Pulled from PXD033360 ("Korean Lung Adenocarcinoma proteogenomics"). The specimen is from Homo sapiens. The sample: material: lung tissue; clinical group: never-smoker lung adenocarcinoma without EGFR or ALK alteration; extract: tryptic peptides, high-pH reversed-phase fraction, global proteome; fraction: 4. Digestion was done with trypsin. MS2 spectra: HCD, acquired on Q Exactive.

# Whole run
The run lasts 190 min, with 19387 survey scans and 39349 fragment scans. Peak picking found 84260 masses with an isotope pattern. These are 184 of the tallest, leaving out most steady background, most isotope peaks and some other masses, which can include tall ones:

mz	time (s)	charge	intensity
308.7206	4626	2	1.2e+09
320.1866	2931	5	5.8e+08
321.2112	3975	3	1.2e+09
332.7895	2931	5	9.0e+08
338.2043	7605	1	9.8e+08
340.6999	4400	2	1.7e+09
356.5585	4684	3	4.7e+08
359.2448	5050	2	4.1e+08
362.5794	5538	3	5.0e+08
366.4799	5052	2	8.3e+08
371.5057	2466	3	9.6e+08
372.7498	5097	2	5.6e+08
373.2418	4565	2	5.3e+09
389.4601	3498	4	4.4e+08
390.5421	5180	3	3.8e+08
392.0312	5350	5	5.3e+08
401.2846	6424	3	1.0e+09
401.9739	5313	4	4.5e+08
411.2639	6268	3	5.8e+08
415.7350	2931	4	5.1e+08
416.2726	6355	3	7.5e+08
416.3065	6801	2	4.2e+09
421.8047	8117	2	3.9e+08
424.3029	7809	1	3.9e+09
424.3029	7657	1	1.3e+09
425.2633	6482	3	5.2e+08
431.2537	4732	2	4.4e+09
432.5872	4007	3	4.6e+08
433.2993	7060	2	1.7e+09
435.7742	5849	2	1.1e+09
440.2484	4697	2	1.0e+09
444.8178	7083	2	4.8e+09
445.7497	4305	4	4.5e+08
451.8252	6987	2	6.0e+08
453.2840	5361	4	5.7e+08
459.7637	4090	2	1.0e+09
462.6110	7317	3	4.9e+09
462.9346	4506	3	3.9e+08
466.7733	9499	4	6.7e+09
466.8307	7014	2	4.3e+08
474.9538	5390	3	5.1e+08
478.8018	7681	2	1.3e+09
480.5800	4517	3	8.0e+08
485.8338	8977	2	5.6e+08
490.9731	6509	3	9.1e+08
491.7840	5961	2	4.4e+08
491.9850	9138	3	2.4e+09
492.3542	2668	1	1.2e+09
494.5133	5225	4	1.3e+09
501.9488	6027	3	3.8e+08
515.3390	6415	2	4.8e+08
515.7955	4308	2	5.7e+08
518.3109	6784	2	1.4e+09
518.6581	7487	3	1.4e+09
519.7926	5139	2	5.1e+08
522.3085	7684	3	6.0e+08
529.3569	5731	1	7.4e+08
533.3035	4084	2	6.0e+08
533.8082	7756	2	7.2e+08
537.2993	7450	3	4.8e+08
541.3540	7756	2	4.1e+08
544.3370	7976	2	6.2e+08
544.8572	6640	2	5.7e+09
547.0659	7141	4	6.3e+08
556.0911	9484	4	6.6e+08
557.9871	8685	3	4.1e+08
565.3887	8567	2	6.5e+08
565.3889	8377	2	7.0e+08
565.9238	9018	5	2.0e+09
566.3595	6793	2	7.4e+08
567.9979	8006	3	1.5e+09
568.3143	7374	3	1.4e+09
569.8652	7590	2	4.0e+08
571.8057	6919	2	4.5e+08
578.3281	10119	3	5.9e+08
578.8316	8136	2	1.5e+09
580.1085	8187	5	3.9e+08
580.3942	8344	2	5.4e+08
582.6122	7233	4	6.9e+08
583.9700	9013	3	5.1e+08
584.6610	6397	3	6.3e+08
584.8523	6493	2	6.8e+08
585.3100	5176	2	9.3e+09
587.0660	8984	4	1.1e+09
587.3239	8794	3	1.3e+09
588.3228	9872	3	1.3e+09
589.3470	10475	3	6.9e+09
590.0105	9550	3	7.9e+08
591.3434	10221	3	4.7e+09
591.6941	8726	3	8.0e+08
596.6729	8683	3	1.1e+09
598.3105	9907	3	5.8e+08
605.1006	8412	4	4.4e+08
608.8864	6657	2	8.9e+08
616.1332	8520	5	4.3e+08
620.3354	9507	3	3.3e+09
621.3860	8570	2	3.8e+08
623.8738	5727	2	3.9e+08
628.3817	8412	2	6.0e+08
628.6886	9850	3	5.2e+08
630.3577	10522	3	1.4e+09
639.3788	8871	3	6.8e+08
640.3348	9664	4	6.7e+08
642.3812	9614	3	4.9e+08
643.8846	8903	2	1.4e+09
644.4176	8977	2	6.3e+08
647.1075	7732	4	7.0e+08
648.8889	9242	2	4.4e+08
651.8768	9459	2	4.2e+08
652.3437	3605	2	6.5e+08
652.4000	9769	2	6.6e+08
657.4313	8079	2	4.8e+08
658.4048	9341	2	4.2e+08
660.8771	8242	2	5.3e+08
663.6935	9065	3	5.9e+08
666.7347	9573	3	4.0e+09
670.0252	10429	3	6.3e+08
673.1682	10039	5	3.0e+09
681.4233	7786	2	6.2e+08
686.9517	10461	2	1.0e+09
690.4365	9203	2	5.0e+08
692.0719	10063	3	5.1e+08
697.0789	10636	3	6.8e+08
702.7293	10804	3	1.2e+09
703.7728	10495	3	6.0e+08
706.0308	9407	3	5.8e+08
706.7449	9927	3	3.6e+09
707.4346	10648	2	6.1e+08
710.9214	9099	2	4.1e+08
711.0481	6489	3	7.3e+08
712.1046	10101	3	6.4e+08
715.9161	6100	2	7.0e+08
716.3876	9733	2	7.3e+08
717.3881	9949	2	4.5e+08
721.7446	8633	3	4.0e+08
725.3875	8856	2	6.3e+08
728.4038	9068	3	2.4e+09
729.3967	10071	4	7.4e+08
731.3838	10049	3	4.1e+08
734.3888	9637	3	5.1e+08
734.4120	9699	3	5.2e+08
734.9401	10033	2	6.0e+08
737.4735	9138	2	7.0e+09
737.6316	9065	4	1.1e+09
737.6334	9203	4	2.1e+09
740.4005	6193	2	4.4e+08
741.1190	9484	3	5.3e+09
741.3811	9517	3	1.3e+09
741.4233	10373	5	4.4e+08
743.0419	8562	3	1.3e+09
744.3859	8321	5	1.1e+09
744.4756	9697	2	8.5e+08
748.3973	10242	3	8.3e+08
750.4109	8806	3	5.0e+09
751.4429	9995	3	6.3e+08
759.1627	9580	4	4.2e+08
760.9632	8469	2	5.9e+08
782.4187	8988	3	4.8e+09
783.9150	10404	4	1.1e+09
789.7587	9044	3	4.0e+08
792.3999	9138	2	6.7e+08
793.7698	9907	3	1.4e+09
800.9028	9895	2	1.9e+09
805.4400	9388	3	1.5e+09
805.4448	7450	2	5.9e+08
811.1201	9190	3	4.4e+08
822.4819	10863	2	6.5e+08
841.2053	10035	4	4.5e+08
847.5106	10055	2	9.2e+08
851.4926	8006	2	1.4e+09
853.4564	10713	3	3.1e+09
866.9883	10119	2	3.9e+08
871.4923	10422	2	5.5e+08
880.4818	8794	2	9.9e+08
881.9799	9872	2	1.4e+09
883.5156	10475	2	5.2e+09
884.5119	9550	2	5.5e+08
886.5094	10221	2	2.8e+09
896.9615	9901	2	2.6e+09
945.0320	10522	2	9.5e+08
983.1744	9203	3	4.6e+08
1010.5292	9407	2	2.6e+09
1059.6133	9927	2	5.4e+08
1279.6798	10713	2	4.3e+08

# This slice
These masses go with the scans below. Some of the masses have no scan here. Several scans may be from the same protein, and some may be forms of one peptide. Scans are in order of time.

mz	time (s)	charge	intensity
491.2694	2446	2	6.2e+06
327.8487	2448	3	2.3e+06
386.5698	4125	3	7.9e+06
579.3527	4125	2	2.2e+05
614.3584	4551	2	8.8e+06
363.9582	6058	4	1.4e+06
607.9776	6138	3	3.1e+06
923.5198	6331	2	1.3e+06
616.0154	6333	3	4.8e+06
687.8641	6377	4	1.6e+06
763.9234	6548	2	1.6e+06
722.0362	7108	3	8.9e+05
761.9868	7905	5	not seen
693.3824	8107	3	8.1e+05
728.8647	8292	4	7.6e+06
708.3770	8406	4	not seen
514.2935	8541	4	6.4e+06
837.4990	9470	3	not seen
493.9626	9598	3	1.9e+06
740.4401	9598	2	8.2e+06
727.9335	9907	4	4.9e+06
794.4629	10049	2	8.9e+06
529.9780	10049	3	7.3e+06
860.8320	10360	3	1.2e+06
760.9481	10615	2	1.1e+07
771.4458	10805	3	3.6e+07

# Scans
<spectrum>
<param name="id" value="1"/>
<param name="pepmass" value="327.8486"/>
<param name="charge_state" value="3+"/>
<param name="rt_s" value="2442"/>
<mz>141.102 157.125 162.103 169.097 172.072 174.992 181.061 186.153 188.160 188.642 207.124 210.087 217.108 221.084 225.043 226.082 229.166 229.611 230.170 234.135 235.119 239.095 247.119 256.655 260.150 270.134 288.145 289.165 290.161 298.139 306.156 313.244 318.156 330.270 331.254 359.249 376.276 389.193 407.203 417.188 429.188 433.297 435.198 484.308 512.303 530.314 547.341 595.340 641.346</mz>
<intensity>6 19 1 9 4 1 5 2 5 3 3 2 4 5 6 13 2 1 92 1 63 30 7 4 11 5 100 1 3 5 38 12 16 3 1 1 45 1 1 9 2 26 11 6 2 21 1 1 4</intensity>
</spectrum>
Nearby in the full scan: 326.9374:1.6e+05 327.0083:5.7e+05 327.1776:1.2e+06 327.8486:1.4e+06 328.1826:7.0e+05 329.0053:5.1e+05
Putative peptide: HPAENGK(tmt)
Probability correct: 0.95
Runners-up: none
Source protein: Beta-2-microglobulin (B2M, P61769)
Fragment ions:
141.102	int(PA-CO)
169.097	int(PA)
172.072	int(NG)
188.642	y1^2+
207.124	a2
217.108	b2-H2O
230.170	cleaved tag
235.119	b2
288.145	b3-H2O
298.139	int(PAE)
306.156	b3
359.249	y1-NH3
376.276	y1
407.203	a4
417.188	b4-H2O
433.297	y2
435.198	b4
530.314	y3-NH3
547.341	y3

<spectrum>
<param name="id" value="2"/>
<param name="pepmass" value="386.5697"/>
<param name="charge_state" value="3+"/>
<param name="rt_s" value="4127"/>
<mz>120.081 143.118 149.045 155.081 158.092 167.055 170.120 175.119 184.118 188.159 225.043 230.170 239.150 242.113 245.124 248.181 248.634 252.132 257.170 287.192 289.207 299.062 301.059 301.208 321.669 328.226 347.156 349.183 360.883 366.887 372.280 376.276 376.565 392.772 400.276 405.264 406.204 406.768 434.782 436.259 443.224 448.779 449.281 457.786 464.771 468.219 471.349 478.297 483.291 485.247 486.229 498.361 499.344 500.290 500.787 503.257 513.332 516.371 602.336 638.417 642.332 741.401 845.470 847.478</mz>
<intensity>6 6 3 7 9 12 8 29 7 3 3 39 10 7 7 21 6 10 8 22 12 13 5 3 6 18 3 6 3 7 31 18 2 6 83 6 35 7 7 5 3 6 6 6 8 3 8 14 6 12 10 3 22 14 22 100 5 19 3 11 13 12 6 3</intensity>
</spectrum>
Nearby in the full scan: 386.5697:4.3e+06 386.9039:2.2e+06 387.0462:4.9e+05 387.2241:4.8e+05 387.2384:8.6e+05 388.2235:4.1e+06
Putative peptide: (tmt)-GLVRPGSSR
Probability correct: 0.99
Runners-up: none
Source protein: YLP motif-containing protein 1 (YLPM1, P49750)
Fragment ions:
155.081	int(PG)
158.092	y1-NH3
175.119	y1
230.170	cleaved tag
242.113	int(PGS)
245.124	y2-NH3
252.132	y5^2+
287.192	b1
321.669	y6-NH3^2+
328.226	b4^2+
349.183	y3
372.280	a2
400.276	b2
405.264	b6^2+
406.204	y4
436.259	y8^2+
448.779	b7^2+
449.281	b7^2+ 13C
471.349	a3
483.291	b8-H2O^2+
485.247	y5-H2O
486.229	y5-NH3
499.344	b3
503.257	y5
638.417	b4-NH3
642.332	y6-NH3
741.401	y7-NH3

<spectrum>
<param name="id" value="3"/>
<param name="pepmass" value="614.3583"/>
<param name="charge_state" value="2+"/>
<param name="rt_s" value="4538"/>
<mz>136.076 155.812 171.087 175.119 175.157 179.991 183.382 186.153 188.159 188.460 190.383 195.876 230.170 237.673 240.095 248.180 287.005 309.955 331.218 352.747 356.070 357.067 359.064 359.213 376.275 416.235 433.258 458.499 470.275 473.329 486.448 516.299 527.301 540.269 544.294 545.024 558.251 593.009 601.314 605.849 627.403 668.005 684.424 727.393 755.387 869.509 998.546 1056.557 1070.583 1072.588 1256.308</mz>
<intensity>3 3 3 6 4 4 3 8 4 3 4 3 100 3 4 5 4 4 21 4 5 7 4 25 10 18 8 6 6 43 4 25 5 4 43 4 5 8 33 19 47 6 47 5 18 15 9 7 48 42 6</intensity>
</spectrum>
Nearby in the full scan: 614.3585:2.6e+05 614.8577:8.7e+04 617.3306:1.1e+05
Putative peptide: (tmt)-EGQGPGPK(tmt)
Probability correct: 0.99
Runners-up: none
Source protein: Procollagen C-endopeptidase enhancer 1 (PCOLCE, Q15113)
Fragment ions:
230.170	cleaved tag
331.218	a1
359.213	b1
376.275	y1
416.235	b2
473.329	y2
516.299	a3
544.294	b3
601.314	b4
605.849	parent-NH3^2+
627.403	y4
684.424	y5
727.393	a6
755.387	b6
869.509	y7

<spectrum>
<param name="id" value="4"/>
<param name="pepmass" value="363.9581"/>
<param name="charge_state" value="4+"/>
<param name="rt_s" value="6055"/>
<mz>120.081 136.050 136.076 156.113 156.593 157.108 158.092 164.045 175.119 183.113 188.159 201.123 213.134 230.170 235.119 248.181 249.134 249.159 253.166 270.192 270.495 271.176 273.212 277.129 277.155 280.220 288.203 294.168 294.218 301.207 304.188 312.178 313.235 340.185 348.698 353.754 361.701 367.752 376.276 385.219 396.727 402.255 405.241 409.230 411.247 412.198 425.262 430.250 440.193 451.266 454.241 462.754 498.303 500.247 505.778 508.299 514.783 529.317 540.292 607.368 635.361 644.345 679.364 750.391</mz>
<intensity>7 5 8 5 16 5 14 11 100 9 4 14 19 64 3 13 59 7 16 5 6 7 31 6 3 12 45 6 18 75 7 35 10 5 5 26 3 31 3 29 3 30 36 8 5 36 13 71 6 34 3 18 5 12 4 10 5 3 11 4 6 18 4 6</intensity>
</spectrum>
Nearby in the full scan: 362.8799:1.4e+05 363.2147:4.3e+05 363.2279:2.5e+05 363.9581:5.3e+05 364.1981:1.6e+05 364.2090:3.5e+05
Putative peptide: (tmt)-AEVDLRDLHR
Probability correct: 0.99
Runners-up: none
Source protein: Rab11 family-interacting protein 1 (RAB11FIP1, Q6WKZ4)
Fragment ions:
156.593	y2^2+
157.108	y1-H2O
158.092	y1-NH3
175.119	y1
213.134	y3^2+
230.170	cleaved tag
270.192	int(LR)
270.495	y6^3+
273.212	a1
294.168	y2-H2O
301.207	b1
312.178	y2
340.185	y5-NH3^2+
348.698	y5^2+
385.219	int(DLR)
396.727	y6-NH3^2+
402.255	a2
405.241	y6^2+
425.262	y3
430.250	b2
454.241	y7-NH3^2+
462.754	y7^2+
498.303	int(LRDL)
500.247	int(DLRD)
505.778	b7-H2O^2+
514.783	b7^2+
529.317	b3
540.292	y4
644.345	b4
679.364	y5-NH3

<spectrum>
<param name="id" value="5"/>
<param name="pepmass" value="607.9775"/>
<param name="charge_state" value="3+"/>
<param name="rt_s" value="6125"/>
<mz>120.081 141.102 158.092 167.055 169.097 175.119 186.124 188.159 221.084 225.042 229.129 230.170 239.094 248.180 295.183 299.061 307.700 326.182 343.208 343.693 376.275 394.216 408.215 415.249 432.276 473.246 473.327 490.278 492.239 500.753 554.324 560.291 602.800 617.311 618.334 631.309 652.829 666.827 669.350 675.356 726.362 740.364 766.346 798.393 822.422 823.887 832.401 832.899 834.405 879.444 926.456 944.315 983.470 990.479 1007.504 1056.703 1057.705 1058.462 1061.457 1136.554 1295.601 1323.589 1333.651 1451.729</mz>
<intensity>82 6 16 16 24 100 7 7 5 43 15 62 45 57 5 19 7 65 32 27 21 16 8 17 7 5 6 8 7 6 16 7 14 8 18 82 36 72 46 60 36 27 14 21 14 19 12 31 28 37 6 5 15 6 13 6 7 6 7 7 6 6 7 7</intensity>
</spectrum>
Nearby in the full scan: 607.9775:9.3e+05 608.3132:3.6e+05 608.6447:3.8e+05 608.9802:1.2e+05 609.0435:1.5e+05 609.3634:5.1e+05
Putative peptide: (tmt)-GGARDEQGFGGAFPAR
Probability correct: 0.99
Runners-up: none
Source protein: Mitochondrial outer membrane protein SLC25A46 (SLC25A46, Q96AG3)
Fragment ions:
120.081	imm F
141.102	int(PA-CO)
158.092	y1-NH3
169.097	int(PA)
175.119	y1
229.129	y2-NH3
230.170	cleaved tag
326.182	y3-NH3
343.208	y3
343.693	b5^2+
408.215	b6^2+
415.249	b3
473.246	y4-NH3
490.278	y4
492.239	b8-NH3^2+
500.753	b8^2+
554.324	b4-NH3
602.800	b10^2+
618.334	y6
631.309	b11^2+
666.827	b12^2+
669.350	b5-NH3
675.356	y7
740.364	b13^2+
798.393	b6-NH3
822.422	y8
879.444	y9
926.456	b7-NH3
983.470	b8-NH3
990.479	y10-NH3
1007.504	y10
1136.554	y11

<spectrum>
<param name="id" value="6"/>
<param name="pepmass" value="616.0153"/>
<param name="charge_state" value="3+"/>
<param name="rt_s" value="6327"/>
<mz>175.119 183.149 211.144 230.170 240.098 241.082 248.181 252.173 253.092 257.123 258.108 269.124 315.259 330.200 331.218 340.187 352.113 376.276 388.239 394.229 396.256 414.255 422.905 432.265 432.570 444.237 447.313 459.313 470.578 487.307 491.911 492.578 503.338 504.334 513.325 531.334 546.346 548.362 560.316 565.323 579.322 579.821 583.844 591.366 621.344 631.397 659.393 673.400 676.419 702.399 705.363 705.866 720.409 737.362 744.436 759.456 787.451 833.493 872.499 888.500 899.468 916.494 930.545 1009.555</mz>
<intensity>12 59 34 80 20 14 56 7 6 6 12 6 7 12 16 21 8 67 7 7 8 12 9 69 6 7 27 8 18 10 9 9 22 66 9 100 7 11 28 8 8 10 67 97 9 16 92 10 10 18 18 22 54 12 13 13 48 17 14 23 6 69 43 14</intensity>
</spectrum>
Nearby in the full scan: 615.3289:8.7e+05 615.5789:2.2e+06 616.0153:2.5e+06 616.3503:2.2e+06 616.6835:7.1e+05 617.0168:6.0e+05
Putative peptide: (tmt)-TTVQQEPLESGAK(tmt)
Probability correct: 0.99
Runners-up: none
Source protein: YLP motif-containing protein 1 (YLPM1, P49750)
Fragment ions:
183.149	int(PL-CO)
211.144	int(PL)
230.170	cleaved tag
240.098	int(QE-H2O)
257.123	int(QQ)
258.108	int(QE)
331.218	b1
340.187	int(EPL)
376.276	y1
414.255	b2-H2O
432.265	b2
447.313	y2
487.307	y3-NH3
503.338	a3
504.334	y3
513.325	b3-H2O
531.334	b3
591.366	y4
631.397	a4
659.393	b4
702.399	y5-H2O
720.409	y5
759.456	a5
787.451	b5
833.493	y6
888.500	a6
899.468	b6-NH3
916.494	b6
930.545	y7

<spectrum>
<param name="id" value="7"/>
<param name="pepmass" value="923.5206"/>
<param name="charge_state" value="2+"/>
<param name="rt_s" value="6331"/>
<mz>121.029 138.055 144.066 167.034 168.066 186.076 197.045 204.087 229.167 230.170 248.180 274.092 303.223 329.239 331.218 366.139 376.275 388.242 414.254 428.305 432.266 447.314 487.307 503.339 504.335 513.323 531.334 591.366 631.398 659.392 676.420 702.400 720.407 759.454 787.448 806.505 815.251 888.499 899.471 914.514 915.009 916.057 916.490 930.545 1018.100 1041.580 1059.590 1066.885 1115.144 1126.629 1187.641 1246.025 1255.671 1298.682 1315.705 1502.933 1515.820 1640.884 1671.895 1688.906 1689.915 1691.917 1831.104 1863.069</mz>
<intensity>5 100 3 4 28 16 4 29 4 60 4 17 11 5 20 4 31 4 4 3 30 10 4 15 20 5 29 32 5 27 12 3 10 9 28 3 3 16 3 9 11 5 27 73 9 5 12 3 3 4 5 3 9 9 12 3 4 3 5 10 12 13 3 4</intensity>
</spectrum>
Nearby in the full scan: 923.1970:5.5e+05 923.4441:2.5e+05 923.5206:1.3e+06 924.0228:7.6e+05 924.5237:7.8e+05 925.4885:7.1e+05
The same neutral mass as scan 6, in a different charge state and at about the same time. Recurring here: scan 6's b5, b6, y1, y2, y3, y4, y5 and y7.
Putative peptide: (tmt)-TTVQQEPLESGAK(tmt)
Probability correct: 0.99
Runners-up: none
Source protein: YLP motif-containing protein 1 (YLPM1, P49750)
Fragment ions:
230.170	cleaved tag
303.223	a1
331.218	b1
376.275	y1
414.254	b2-H2O
432.266	b2
447.314	y2
487.307	y3-NH3
503.339	a3
504.335	y3
513.323	b3-H2O
531.334	b3
591.366	y4
631.398	a4
659.392	b4
702.400	y5-H2O
720.407	y5
759.454	a5
787.448	b5
888.499	a6
899.471	b6-NH3
914.514	parent-H2O^2+
915.009	parent-NH3^2+
916.490	b6
930.545	y7
1041.580	y8-H2O
1059.590	y8
1126.629	b8
1187.641	y9
1255.671	b9
1298.682	y10-NH3
1315.705	y10
1515.820	y12

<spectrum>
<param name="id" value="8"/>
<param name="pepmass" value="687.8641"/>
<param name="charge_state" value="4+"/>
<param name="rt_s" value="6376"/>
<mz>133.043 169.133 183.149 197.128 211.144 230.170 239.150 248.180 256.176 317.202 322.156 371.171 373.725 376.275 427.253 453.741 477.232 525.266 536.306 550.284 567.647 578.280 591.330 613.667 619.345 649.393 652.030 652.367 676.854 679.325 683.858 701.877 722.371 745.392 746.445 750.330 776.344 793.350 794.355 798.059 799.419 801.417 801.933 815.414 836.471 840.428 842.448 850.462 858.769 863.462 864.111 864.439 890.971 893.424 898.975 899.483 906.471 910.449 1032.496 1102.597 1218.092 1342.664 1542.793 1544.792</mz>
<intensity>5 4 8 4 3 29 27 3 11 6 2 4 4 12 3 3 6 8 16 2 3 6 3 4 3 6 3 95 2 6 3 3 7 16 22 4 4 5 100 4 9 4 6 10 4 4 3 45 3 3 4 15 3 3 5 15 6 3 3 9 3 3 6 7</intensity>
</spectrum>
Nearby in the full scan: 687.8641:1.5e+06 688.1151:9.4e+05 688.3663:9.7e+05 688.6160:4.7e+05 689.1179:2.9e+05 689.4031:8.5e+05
Putative peptide: (tmt)-SC(cam)TTDVRPISGSRPVC(cam)PLC(cam)K(tmt)
Probability correct: 0.99
Runners-up: none
Source protein: Tripartite motif-containing protein 26 (TRIM26, Q12899)
Fragment ions:
133.043	imm C(cam)
169.133	int(PV-CO)
183.149	int(PI-CO)
197.128	int(PV)
211.144	int(PI)
230.170	cleaved tag
256.176	int(VR)
317.202	b1
371.171	int(C(cam)PL)
373.725	y4^2+
376.275	y1
453.741	y5^2+
477.232	b2
525.266	b7^2+
536.306	y2
550.284	a3
578.280	b3
619.345	y14^3+
649.393	y3
652.367	y15^3+
679.325	b4
701.877	y10^2+
745.392	y11^2+
746.445	y4
776.344	b5-H2O
794.355	b5
801.933	y12^2+
815.414	b13-NH3^2+
850.462	y13^2+
893.424	b6
906.471	y5
1032.496	b7-NH3
1102.597	y7

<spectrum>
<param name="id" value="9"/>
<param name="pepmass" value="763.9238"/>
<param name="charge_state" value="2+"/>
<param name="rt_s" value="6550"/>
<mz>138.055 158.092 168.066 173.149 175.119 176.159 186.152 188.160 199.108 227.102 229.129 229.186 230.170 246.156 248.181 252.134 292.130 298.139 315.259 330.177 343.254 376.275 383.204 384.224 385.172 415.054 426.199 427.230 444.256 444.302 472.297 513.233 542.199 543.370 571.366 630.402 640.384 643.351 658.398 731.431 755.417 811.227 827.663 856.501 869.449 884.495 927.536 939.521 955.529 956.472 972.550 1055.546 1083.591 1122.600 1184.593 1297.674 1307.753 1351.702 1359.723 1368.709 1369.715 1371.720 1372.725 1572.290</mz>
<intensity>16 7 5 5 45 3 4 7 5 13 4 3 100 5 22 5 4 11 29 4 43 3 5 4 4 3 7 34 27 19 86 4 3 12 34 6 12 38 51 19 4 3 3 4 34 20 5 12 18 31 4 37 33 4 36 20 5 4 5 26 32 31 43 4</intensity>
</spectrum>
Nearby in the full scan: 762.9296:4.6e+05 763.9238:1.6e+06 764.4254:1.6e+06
Putative peptide: (tmt)-LEVSPEAQPTAR
Probability correct: 0.99
Runners-up: none
Source protein: Rab11 family-interacting protein 1 (RAB11FIP1, Q6WKZ4)
Fragment ions:
158.092	y1-NH3
175.119	y1
199.108	int(PT)
227.102	int(PE)
229.129	y2-NH3
230.170	cleaved tag
246.156	y2
298.139	int(PEA)
315.259	a1
330.177	y3-NH3
343.254	b1
385.172	int(SPEA)
426.199	int(PEAQ)
427.230	y4-NH3
444.256	y4
444.302	a2
472.297	b2
543.370	a3
571.366	b3
630.402	a4
640.384	b4-H2O
643.351	y6
658.398	b4
755.417	parent-NH3^2+
856.501	a6
869.449	y8
884.495	b6
927.536	a7
955.529	b7
956.472	y9
1055.546	y10
1083.591	b8
1184.593	y11

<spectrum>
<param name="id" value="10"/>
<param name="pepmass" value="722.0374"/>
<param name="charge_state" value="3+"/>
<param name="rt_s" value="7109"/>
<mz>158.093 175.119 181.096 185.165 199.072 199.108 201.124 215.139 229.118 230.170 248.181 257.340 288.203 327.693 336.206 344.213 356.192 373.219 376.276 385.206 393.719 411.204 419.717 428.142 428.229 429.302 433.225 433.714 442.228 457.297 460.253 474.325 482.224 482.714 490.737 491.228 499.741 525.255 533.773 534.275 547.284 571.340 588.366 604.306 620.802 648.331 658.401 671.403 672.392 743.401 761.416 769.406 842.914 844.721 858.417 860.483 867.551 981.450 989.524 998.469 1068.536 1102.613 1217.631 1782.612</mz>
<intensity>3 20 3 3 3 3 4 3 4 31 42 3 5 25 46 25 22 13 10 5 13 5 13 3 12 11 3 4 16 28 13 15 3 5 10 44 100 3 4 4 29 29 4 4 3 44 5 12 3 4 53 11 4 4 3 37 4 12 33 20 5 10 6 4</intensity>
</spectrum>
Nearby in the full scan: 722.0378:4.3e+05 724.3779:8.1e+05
Putative peptide: (tmt)-NINM(ox)DNDLEVLTSSPTR
Probability correct: 0.90
Runners-up: none
Source protein: Ubiquitin carboxyl-terminal hydrolase 16 (USP16, Q9Y5T5)
Fragment ions:
158.093	y1-NH3
175.119	y1
181.096	int(PT-H2O)
199.108	int(PT)
201.124	int(DL-CO)
215.139	int(LT)
229.118	int(DL)
230.170	cleaved tag
344.213	b1
356.192	y3-NH3
373.219	y3
429.302	a2
457.297	b2
460.253	y4
547.284	y5
571.340	b3
648.331	y6
743.401	y7-H2O
761.416	y7
769.406	b5-CH4SO
860.483	y8
989.524	y9
998.469	b7-CH4SO
1102.613	y10
1217.631	y11

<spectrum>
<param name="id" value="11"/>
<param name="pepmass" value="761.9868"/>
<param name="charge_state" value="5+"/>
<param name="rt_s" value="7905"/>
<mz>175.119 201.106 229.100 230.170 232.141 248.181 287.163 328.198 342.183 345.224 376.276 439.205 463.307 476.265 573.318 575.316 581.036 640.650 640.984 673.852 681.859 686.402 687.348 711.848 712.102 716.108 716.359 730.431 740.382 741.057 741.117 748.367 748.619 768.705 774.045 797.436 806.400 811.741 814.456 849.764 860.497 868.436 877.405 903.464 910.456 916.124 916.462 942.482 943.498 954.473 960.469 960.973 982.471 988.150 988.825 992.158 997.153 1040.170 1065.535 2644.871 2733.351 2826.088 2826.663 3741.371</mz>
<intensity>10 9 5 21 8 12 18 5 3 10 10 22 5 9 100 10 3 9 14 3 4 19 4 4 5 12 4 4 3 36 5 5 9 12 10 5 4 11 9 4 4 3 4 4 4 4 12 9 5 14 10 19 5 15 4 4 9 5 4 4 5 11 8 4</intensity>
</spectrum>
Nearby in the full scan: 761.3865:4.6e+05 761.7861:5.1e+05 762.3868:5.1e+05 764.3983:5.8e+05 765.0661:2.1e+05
Putative peptide: (tmt)-SC(cam)REDQK(tmt)PVMDDQRDLISNNEQLPMLGR selected as M+3
Probability correct: 0.80
Runners-up: none
Source protein: HLA class II histocompatibility antigen gamma chain (CD74, P04233), if the peptide is right
Fragment ions:
175.119	y1
201.106	int(PM-CO)
229.100	int(PM)
230.170	cleaved tag
232.141	y2
287.163	y5^2+
328.198	y3-NH3
342.183	int(LPM)
345.224	y3
439.205	b5^2+
476.265	y4
573.318	y5
640.650	b12^3+
640.984	b12^3+ 13C
681.859	b7^2+
686.402	y6
797.436	y7-NH3
814.456	y7
877.405	b5
916.124	b19^3+
916.462	b19^3+ 13C
942.482	y16^2+
943.498	y8
960.469	b12^2+
960.973	b12^2+ 13C
997.153	b21^3+

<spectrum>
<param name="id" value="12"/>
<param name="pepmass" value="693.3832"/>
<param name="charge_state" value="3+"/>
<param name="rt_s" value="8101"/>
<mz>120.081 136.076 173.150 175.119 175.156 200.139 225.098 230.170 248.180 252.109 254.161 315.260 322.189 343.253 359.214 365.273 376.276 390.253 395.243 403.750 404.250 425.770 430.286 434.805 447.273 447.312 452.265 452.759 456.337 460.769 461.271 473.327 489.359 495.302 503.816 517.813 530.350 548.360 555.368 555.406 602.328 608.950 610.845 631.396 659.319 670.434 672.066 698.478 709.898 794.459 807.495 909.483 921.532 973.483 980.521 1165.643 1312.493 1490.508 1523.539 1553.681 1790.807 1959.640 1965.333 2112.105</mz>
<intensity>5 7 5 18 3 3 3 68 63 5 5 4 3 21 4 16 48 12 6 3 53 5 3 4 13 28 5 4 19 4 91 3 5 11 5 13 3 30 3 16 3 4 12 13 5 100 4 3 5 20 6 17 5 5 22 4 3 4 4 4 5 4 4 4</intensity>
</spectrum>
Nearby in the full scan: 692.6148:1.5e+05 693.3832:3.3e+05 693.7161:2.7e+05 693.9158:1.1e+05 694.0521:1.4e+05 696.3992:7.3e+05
Putative peptide: (tmt)-LIVDHNIADYM(ox)TAK(tmt)
Probability correct: 0.99
Runners-up: none
Source protein: Pre-mRNA-processing-splicing factor 8 (PRPF8, Q6P2Q9)
Fragment ions:
136.076	imm Y
230.170	cleaved tag
252.109	int(HN)
315.260	a1
343.253	b1
376.276	y1
395.243	b5-H2O^2+
404.250	b5^2+
430.286	y2-NH3
447.312	y2
452.265	b6-H2O^2+
452.759	b6-NH3^2+
456.337	b2
461.271	b6^2+
517.813	b7^2+
530.350	y3-H2O
548.360	y3
555.406	b3
602.328	b9-NH3^2+
610.845	b9^2+
631.396	y4-CH4SO
670.434	b4
794.459	y5-CH4SO
807.495	b5
909.483	y6-CH4SO
921.532	b6
973.483	y6
980.521	y7-CH4SO

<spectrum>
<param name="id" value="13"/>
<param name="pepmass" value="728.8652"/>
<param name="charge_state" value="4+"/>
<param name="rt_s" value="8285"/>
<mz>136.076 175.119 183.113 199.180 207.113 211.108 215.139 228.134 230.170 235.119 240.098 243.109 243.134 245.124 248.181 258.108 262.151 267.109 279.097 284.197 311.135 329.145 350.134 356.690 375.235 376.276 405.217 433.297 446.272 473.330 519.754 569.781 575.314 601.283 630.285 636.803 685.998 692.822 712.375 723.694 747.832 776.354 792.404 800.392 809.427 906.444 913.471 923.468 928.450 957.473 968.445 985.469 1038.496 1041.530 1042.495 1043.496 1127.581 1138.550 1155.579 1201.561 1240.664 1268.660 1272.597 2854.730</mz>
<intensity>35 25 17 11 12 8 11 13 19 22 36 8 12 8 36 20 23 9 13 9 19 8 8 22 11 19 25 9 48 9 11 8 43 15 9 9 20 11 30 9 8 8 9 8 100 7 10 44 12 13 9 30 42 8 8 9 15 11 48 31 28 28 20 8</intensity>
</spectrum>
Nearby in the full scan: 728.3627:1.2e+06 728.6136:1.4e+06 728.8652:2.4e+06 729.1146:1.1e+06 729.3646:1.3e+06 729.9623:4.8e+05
Putative peptide: (tmt)-QSQREELGLIEQAYDNPHEALSR
Probability correct: 0.90
Runners-up: none
Source protein: Pre-mRNA-processing-splicing factor 8 (PRPF8, Q6P2Q9)
Fragment ions:
136.076	imm Y
175.119	y1
215.139	int(EL-CO)
230.170	cleaved tag
235.119	int(PH)
240.098	int(EQ-H2O)
243.134	int(EL)
245.124	y2-NH3
258.108	int(EQ)
262.151	y2
267.109	int(HE)
279.097	int(YD)
284.197	int(LGL)
311.135	int(EQA-H2O)
329.145	int(EQA)
350.134	int(AYD)
356.690	y6^2+
375.235	y3
405.217	y7^2+
446.272	y4
519.754	y9^2+
575.314	y5
601.283	y10^2+
636.803	y11^2+
712.375	y6
792.404	y7-NH3
809.427	y7
906.444	y8-NH3
923.468	y8
1038.496	y9
1201.561	y10
1272.597	y11

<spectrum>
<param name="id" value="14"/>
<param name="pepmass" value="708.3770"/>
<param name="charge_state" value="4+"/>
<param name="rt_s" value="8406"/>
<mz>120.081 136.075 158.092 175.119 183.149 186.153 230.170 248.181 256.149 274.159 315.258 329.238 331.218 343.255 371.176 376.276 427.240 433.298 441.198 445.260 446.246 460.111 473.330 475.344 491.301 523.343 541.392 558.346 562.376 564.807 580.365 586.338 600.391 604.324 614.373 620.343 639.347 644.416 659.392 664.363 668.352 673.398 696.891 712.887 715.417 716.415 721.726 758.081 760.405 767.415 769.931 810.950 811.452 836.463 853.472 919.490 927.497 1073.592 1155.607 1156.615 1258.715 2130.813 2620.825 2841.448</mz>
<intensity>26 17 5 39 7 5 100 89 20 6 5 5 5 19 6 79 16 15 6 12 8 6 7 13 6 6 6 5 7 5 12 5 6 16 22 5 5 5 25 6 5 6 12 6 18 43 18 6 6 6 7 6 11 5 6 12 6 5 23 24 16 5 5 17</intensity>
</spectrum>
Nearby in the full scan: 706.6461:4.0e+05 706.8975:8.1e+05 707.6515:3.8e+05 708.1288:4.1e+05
Putative peptide: (tmt)-SLGLVDRNNEPLTHAM(ox)YNLASLR selected as M+1
Probability correct: 0.85
Runners-up: none
Source protein: ATP-dependent RNA helicase DHX30 (DHX30, Q7L2E3)
Fragment ions:
136.075	imm Y
158.092	y1-NH3
175.119	y1
230.170	cleaved tag
600.391	b4
664.363	b10^2+
673.398	y6
712.887	b11^2+
810.950	b13-H2O^2+
811.452	b13-H2O^2+ 13C
836.463	y7

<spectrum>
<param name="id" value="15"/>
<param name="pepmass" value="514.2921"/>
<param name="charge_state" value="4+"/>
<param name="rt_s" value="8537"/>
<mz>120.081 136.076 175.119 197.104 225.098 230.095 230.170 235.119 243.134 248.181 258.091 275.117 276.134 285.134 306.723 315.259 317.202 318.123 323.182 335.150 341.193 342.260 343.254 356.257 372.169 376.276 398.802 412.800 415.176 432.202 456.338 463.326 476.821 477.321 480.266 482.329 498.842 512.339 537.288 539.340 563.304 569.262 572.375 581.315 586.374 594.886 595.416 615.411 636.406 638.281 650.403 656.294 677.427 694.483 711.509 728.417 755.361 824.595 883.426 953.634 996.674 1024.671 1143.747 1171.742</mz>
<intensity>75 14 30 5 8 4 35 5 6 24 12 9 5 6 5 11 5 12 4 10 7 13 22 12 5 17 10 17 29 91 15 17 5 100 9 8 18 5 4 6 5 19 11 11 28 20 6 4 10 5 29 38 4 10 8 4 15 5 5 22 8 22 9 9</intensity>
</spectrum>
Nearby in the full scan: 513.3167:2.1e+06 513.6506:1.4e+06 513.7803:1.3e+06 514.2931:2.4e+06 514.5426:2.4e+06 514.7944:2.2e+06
Putative peptide: (tmt)-RLLVLEAFQVSHPC(cam)R
Probability correct: 0.98
Runners-up: none
Source protein: Maleylacetoacetate isomerase (GSTZ1, O43708)
Fragment ions:
120.081	imm F
175.119	y1
197.104	int(SH-CO)
225.098	int(SH)
230.095	int(PC(cam)-CO)
230.170	cleaved tag
235.119	int(HP)
243.134	int(LE)
258.091	int(PC(cam))
276.134	int(FQ)
285.134	y4^2+
306.723	b3^2+
318.123	y2-NH3
335.150	y2
356.257	b4^2+
412.800	b5^2+
415.176	y3-NH3
432.202	y3
477.321	b6^2+
482.329	b2-NH3
569.262	y4
586.374	b8^2+
595.416	b3-NH3
638.281	y5-H2O
650.403	b9^2+
656.294	y5
694.483	b4-NH3
711.509	b4
755.361	y6
824.595	b5
883.426	y7
953.634	b6
996.674	a7
1024.671	b7
1143.747	a8
1171.742	b8

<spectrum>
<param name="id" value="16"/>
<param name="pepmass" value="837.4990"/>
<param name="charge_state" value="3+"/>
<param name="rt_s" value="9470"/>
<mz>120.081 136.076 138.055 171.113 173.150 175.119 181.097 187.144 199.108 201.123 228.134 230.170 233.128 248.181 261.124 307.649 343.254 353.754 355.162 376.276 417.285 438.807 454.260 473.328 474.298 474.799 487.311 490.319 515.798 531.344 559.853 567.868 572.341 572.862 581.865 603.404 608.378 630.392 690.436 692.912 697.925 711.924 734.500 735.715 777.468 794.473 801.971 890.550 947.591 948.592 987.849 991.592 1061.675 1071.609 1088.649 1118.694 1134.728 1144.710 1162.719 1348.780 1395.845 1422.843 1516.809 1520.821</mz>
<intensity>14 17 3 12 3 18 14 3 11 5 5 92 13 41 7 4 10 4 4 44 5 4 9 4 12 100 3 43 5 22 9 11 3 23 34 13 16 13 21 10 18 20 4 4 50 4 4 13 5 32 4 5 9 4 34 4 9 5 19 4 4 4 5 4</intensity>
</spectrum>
Putative peptide: (tmt)-FK(tmt)VDLTPYPTISSINK(tmt)
Probability correct: 0.99
Runners-up: none
Source protein: Maleylacetoacetate isomerase (GSTZ1, O43708)
Fragment ions:
120.081	imm F
136.076	imm Y
171.113	int(TP-CO)
181.097	int(TP-H2O)
199.108	int(TP)
201.123	int(IS)
228.134	int(IN)
230.170	cleaved tag
233.128	int(PY-CO)
261.124	int(PY)
376.276	y1
417.285	b3^2+
474.799	b4^2+
490.319	y2
531.344	b5^2+
572.862	b6-H2O^2+
581.865	b6^2+
603.404	y3
630.392	b7^2+
690.436	y4
711.924	b8^2+
734.500	b2
777.468	y5
801.971	b10-H2O^2+
890.550	y6
948.592	b4
991.592	y7
1061.675	b5
1088.649	y8
1134.728	a6
1144.710	b6-H2O
1162.719	b6
1348.780	y10
1422.843	b8

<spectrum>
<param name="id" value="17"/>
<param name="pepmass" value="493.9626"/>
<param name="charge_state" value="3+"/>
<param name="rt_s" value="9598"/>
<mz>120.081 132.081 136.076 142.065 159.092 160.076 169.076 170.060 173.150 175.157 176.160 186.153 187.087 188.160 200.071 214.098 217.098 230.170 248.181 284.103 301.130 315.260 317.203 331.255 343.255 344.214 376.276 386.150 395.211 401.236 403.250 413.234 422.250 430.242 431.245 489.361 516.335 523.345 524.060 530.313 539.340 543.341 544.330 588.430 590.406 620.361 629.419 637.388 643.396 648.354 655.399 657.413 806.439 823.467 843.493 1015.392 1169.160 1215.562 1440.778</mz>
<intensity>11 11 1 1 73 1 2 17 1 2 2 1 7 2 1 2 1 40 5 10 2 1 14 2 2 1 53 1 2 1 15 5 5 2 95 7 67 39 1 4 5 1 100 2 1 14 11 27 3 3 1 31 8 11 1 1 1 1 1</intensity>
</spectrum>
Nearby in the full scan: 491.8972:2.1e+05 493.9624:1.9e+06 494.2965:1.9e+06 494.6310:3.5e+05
Putative peptide: (tmt)-SNLIWNFK(tmt)
Probability correct: 0.99
Runners-up: none
Source protein: DnaJ homolog subfamily C member 13 (DNAJC13, O75165)
Fragment ions:
120.081	imm F
159.092	imm W
230.170	cleaved tag
301.130	int(WN)
317.203	b1
376.276	y1
403.250	a2
413.234	b2-H2O
431.245	b2
516.335	a3
523.345	y2
544.330	b3
620.361	y3-NH3
629.419	a4
637.388	y3
657.413	b4
806.439	y4-NH3
823.467	y4
843.493	b5

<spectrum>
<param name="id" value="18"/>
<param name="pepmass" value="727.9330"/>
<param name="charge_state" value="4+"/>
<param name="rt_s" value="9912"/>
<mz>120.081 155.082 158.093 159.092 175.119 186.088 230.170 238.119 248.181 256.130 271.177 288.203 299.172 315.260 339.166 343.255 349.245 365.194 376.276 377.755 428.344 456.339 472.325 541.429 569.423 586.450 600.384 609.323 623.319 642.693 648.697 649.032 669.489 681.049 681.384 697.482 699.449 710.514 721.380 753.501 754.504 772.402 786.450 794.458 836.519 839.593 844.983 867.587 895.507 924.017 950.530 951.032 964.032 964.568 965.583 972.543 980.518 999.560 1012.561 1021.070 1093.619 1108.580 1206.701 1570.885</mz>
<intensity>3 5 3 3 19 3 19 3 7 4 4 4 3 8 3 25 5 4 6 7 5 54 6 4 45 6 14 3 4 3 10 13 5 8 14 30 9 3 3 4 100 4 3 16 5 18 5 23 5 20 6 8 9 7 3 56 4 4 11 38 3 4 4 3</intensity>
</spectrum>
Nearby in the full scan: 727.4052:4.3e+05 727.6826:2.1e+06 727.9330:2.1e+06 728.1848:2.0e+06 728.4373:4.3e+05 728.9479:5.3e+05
Putative peptide: (tmt)-LLLQGLPPGTTPQRLEQHVQALLR selected as M+1
Probability correct: 0.99
Runners-up: none
Source protein: Protein mono-ADP-ribosyltransferase PARP10 (PARP10, Q53GL7)
Fragment ions:
155.082	int(PG)
158.093	y1-NH3
175.119	y1
186.088	int(QG)
230.170	cleaved tag
238.119	int(PGT-H2O)
256.130	int(PGT)
271.177	y2-NH3
288.203	y2
299.172	int(LQG)
315.260	a1
343.255	b1
365.194	int(QHV)
428.344	a2
456.339	b2
472.325	y4
541.429	a3
569.423	b3
600.384	y5
648.697	y17^3+
649.032	y17^3+ 13C
669.489	a4
681.049	y18^3+
681.384	y18^3+ 13C
697.482	b4
699.449	y6
754.504	b5
794.458	y13^2+
839.593	a6
844.983	y14^2+
867.587	b6
895.507	y15^2+
924.017	y16^2+
964.032	y17-NH3^2+
964.568	y8
972.543	y17^2+
1012.561	y18-NH3^2+
1021.070	y18^2+
1093.619	y9
1206.701	y10
1570.885	y13-NH3

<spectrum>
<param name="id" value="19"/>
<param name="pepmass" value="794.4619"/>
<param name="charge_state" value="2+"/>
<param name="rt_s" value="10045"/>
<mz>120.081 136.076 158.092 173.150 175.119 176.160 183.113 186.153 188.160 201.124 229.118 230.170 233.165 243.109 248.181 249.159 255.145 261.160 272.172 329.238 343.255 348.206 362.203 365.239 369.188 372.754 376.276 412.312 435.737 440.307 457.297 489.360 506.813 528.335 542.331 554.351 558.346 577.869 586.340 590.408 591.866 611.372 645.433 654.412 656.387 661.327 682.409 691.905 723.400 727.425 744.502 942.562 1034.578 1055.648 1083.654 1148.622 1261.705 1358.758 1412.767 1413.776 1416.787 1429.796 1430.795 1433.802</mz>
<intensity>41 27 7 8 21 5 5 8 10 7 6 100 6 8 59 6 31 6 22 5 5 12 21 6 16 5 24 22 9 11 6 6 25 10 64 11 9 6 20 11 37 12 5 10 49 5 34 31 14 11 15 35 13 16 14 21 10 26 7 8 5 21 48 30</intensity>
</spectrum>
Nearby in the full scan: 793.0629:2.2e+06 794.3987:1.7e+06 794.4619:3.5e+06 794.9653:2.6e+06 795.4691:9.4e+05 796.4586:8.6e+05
Putative peptide: (tmt)-PINGAIFIFNPR
Probability correct: 0.99
Runners-up: none
Source protein: Pre-mRNA-processing-splicing factor 8 (PRPF8, Q6P2Q9)
Fragment ions:
120.081	imm F
158.092	y1-NH3
175.119	y1
230.170	cleaved tag
243.109	int(NGA)
255.145	y2-NH3
272.172	y2
369.188	y3-NH3
412.312	a2
440.307	b2
554.351	b3
611.372	b4
654.412	a5
682.409	b5
942.562	b7
1034.578	y9
1055.648	b8
1148.622	y10
1261.705	y11

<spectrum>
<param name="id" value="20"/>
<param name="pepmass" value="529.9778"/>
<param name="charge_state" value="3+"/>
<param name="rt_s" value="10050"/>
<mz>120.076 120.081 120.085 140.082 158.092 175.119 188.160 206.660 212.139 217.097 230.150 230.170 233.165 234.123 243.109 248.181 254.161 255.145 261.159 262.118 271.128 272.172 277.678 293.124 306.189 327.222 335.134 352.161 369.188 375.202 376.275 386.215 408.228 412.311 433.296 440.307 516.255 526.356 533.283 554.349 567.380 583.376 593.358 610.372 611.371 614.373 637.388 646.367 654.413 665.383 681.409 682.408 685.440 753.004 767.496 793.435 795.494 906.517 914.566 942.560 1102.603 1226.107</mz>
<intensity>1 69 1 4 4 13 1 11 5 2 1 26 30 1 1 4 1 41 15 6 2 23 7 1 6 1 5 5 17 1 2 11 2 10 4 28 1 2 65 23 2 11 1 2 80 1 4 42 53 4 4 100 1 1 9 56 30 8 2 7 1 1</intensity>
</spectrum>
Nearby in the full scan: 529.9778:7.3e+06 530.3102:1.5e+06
The same neutral mass as scan 19, in a different charge state and at about the same time. The peaks in common include that scan's b2, b3, b4, b5, b7, y1 and y2.
Putative peptide: (tmt)-PINGAIFIFNPR
Probability correct: 0.99
Runners-up: none
Source protein: Pre-mRNA-processing-splicing factor 8 (PRPF8, Q6P2Q9)
Fragment ions:
120.081	imm F
158.092	y1-NH3
175.119	y1
230.170	cleaved tag
233.165	int(IF-CO)
234.123	int(FN-CO)
243.109	int(NGA)
254.161	y2-H2O
255.145	y2-NH3
261.159	int(IF)
262.118	int(FN)
272.172	y2
327.222	b1
369.188	y3-NH3
375.202	int(IFN)
386.215	y3
408.228	int(FIF)
412.311	a2
440.307	b2
516.255	y4-NH3
526.356	a3
533.283	y4
554.349	b3
583.376	a4
593.358	b4-H2O
611.371	b4
646.367	y5
654.413	a5
665.383	b5-NH3
682.408	b5
767.496	a6
793.435	y6
795.494	b6
906.517	y7
914.566	a7
942.560	b7

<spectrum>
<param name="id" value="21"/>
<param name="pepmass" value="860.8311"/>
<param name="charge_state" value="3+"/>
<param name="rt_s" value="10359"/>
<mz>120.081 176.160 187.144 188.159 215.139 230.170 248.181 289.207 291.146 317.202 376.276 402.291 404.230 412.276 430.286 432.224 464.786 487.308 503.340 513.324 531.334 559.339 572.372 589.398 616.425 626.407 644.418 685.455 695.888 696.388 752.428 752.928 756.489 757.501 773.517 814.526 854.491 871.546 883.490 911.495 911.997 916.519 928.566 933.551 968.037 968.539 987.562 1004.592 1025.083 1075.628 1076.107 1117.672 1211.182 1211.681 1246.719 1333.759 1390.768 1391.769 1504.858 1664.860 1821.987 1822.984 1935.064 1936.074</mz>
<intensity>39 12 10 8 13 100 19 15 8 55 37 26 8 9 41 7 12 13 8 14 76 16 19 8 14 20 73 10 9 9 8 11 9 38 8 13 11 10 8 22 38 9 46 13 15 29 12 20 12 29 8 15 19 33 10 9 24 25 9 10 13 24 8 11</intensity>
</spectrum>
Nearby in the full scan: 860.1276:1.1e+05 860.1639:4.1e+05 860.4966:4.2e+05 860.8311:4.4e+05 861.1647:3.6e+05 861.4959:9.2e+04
Putative peptide: (tmt)-SITIIGGGFLGSELAC(cam)ALGRK(tmt) selected as M+2
Probability correct: 0.99
Runners-up: none
Source protein: Apoptosis-inducing factor 1, mitochondrial (AIFM1, O95831)
Fragment ions:
120.081	imm F
187.144	int(IT-CO)
215.139	int(IT)
230.170	cleaved tag
289.207	a1
317.202	b1
376.276	y1
402.291	a2
412.276	b2-H2O
430.286	b2
503.340	a3
513.324	b3-H2O
531.334	b3
559.339	y8^2+
572.372	y3-NH3
589.398	y3
616.425	a4
626.407	b4-H2O
644.418	b4
685.455	y4-NH3
695.888	y11^2+
696.388	y11^2+ 13C
752.428	y12^2+
752.928	y12^2+ 13C
756.489	y5-NH3
757.501	b5
773.517	y5
814.526	b6
871.546	b7
911.495	y16^2+
911.997	y16^2+ 13C
916.519	y6-NH3
928.566	b8
933.551	y6
968.037	y17^2+
968.539	y17^2+ 13C
987.562	y7-NH3
1004.592	y7
1075.628	b9
1117.672	y8
1246.719	y9
1390.768	y11
1391.769	y11 13C
1821.987	y16
1822.984	y16 13C
1935.064	y17
1936.074	y17 13C

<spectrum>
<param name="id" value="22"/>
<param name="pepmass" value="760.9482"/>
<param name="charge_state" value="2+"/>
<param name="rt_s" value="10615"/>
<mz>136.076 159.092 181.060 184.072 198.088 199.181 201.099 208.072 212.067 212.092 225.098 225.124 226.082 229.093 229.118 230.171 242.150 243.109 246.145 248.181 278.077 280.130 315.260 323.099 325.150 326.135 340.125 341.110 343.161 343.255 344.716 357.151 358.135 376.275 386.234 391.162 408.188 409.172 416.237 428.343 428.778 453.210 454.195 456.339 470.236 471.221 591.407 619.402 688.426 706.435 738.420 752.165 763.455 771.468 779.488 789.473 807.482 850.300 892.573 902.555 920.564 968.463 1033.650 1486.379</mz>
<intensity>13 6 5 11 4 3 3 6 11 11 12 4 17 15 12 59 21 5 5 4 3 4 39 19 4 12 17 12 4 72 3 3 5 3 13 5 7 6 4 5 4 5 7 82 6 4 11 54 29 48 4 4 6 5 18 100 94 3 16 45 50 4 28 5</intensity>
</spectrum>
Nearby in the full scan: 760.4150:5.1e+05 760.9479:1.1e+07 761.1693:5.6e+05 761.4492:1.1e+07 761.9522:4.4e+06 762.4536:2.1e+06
Putative peptide: (tmt)-IIYSTLLQNNI
Probability correct: 0.99
Runners-up: none
Source protein: Mitochondrial outer membrane protein SLC25A46 (SLC25A46, Q96AG3)
Fragment ions:
136.076	imm Y
201.099	int(NN-CO)
229.093	int(NN)
229.118	y2-NH3
230.171	cleaved tag
242.150	int(LQ)
243.109	int(QN)
246.145	y2
315.260	a1
343.161	y3-NH3
343.255	b1
357.151	int(QNN)
428.343	a2
456.339	b2
470.236	y4-H2O
471.221	y4-NH3
591.407	a3
619.402	b3
688.426	b4-H2O
706.435	b4
779.488	a5
789.473	b5-H2O
807.482	b5
892.573	a6
902.555	b6-H2O
920.564	b6
1033.650	b7

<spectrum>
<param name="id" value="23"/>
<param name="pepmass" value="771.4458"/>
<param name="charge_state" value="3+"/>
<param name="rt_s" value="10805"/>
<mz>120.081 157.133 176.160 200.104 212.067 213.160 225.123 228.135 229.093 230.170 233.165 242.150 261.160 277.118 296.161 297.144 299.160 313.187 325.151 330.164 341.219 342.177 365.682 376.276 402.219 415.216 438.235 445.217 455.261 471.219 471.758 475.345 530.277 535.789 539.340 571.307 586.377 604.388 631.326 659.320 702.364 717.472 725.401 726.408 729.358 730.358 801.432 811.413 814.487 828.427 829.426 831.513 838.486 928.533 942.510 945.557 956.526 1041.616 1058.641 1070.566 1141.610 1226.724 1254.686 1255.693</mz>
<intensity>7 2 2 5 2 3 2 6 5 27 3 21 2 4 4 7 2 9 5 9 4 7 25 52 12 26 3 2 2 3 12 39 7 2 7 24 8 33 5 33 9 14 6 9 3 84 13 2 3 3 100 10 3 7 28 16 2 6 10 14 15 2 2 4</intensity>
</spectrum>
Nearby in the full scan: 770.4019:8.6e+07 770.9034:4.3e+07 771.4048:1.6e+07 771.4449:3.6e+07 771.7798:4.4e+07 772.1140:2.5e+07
Putative peptide: (tmt)-GDQEAVLQAILNNLEVK(tmt)
Probability correct: 0.99
Runners-up: none
Source protein: Beta-1,3-galactosyl-O-glycosyl-glycoprotein beta-1,6-N-acetylglucosaminyltransferase 3 (GCNT3, O95395)
Fragment ions:
200.104	int(QA)
213.160	int(VL)
228.135	int(LN)
229.093	int(NN)
230.170	cleaved tag
242.150	int(LQ)
313.187	int(LQA)
341.219	int(VLQ)
342.177	int(LNN)
376.276	y1
402.219	b2
455.261	int(ILNN)
471.219	int(NNLE)
475.345	y2
530.277	b3
586.377	y3-H2O
604.388	y3
631.326	a4
659.320	b4
702.364	a5
717.472	y4
730.358	b5
801.432	a6
811.413	b6-H2O
814.487	y5-NH3
829.426	b6
831.513	y5
928.533	y6-NH3
942.510	b7
945.557	y6
1041.616	y7-NH3
1058.641	y7
1070.566	b8
1141.610	b9
1254.686	b10

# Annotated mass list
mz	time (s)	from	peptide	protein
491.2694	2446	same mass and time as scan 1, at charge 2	HPAENGK(tmt)	B2M
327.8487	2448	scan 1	HPAENGK(tmt)	B2M
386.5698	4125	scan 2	(tmt)-GLVRPGSSR	YLPM1
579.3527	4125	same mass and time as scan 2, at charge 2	(tmt)-GLVRPGSSR	YLPM1
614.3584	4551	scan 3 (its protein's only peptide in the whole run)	(tmt)-EGQGPGPK(tmt)	PCOLCE (rests on one peptide)
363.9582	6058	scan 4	(tmt)-AEVDLRDLHR	RAB11FIP1
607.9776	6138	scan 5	(tmt)-GGARDEQGFGGAFPAR	SLC25A46
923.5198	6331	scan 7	(tmt)-TTVQQEPLESGAK(tmt)	YLPM1
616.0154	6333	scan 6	(tmt)-TTVQQEPLESGAK(tmt)	YLPM1
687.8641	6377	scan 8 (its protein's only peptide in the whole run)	(tmt)-SC(cam)TTDVRPISGSRPVC(cam)PLC(cam)K(tmt)	TRIM26 (rests on one peptide)
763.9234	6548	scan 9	(tmt)-LEVSPEAQPTAR	RAB11FIP1
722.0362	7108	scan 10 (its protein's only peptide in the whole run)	(tmt)-NINM(ox)DNDLEVLTSSPTR	USP16 (rests on one peptide)
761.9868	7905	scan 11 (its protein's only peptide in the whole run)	(tmt)-SC(cam)REDQK(tmt)PVMDDQRDLISNNEQLPMLGR selected as M+3 (uncertain)	CD74, if the peptide is right (rests on one peptide)
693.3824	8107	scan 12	(tmt)-LIVDHNIADYM(ox)TAK(tmt)	PRPF8
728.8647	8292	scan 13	(tmt)-QSQREELGLIEQAYDNPHEALSR	PRPF8
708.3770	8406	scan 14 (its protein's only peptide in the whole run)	(tmt)-SLGLVDRNNEPLTHAM(ox)YNLASLR selected as M+1	DHX30 (rests on one peptide)
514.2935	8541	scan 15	(tmt)-RLLVLEAFQVSHPC(cam)R	GSTZ1
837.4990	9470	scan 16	(tmt)-FK(tmt)VDLTPYPTISSINK(tmt)	GSTZ1
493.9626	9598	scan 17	(tmt)-SNLIWNFK(tmt)	DNAJC13
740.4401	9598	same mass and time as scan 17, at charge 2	(tmt)-SNLIWNFK(tmt)	DNAJC13
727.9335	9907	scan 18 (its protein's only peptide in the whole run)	(tmt)-LLLQGLPPGTTPQRLEQHVQALLR selected as M+1	PARP10 (rests on one peptide)
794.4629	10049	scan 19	(tmt)-PINGAIFIFNPR	PRPF8
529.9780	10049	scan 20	(tmt)-PINGAIFIFNPR	PRPF8
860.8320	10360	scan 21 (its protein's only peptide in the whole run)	(tmt)-SITIIGGGFLGSELAC(cam)ALGRK(tmt) selected as M+2	AIFM1 (rests on one peptide)
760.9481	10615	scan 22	(tmt)-IIYSTLLQNNI	SLC25A46
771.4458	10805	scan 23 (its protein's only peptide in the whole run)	(tmt)-GDQEAVLQAILNNLEVK(tmt)	GCNT3 (rests on one peptide)

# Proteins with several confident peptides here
- Scans 2, 6 and 7: 2 peptides of YLP motif-containing protein 1 (YLPM1, P49750). These scans cover residues 258-270 and 1082-1090 of its 2146 residues.
- Scans 4 and 9: 2 peptides of Rab11 family-interacting protein 1 (RAB11FIP1, Q6WKZ4). These scans cover residues 107-116 and 542-553 of its 1283 residues.
- Scans 5 and 22: 2 peptides of Mitochondrial outer membrane protein SLC25A46 (SLC25A46, Q96AG3). These scans cover residues 16-31 and 408-418 of its 418 residues.
- Scans 12, 13, 19 and 20: 3 peptides of Pre-mRNA-processing-splicing factor 8 (PRPF8, Q6P2Q9). These scans cover residues 858-880, 999-1012 and 1802-1813 of its 2335 residues.
- Scans 15 and 16: 2 peptides of Maleylacetoacetate isomerase (GSTZ1, O43708). These scans cover residues 176-206 of its 216 residues.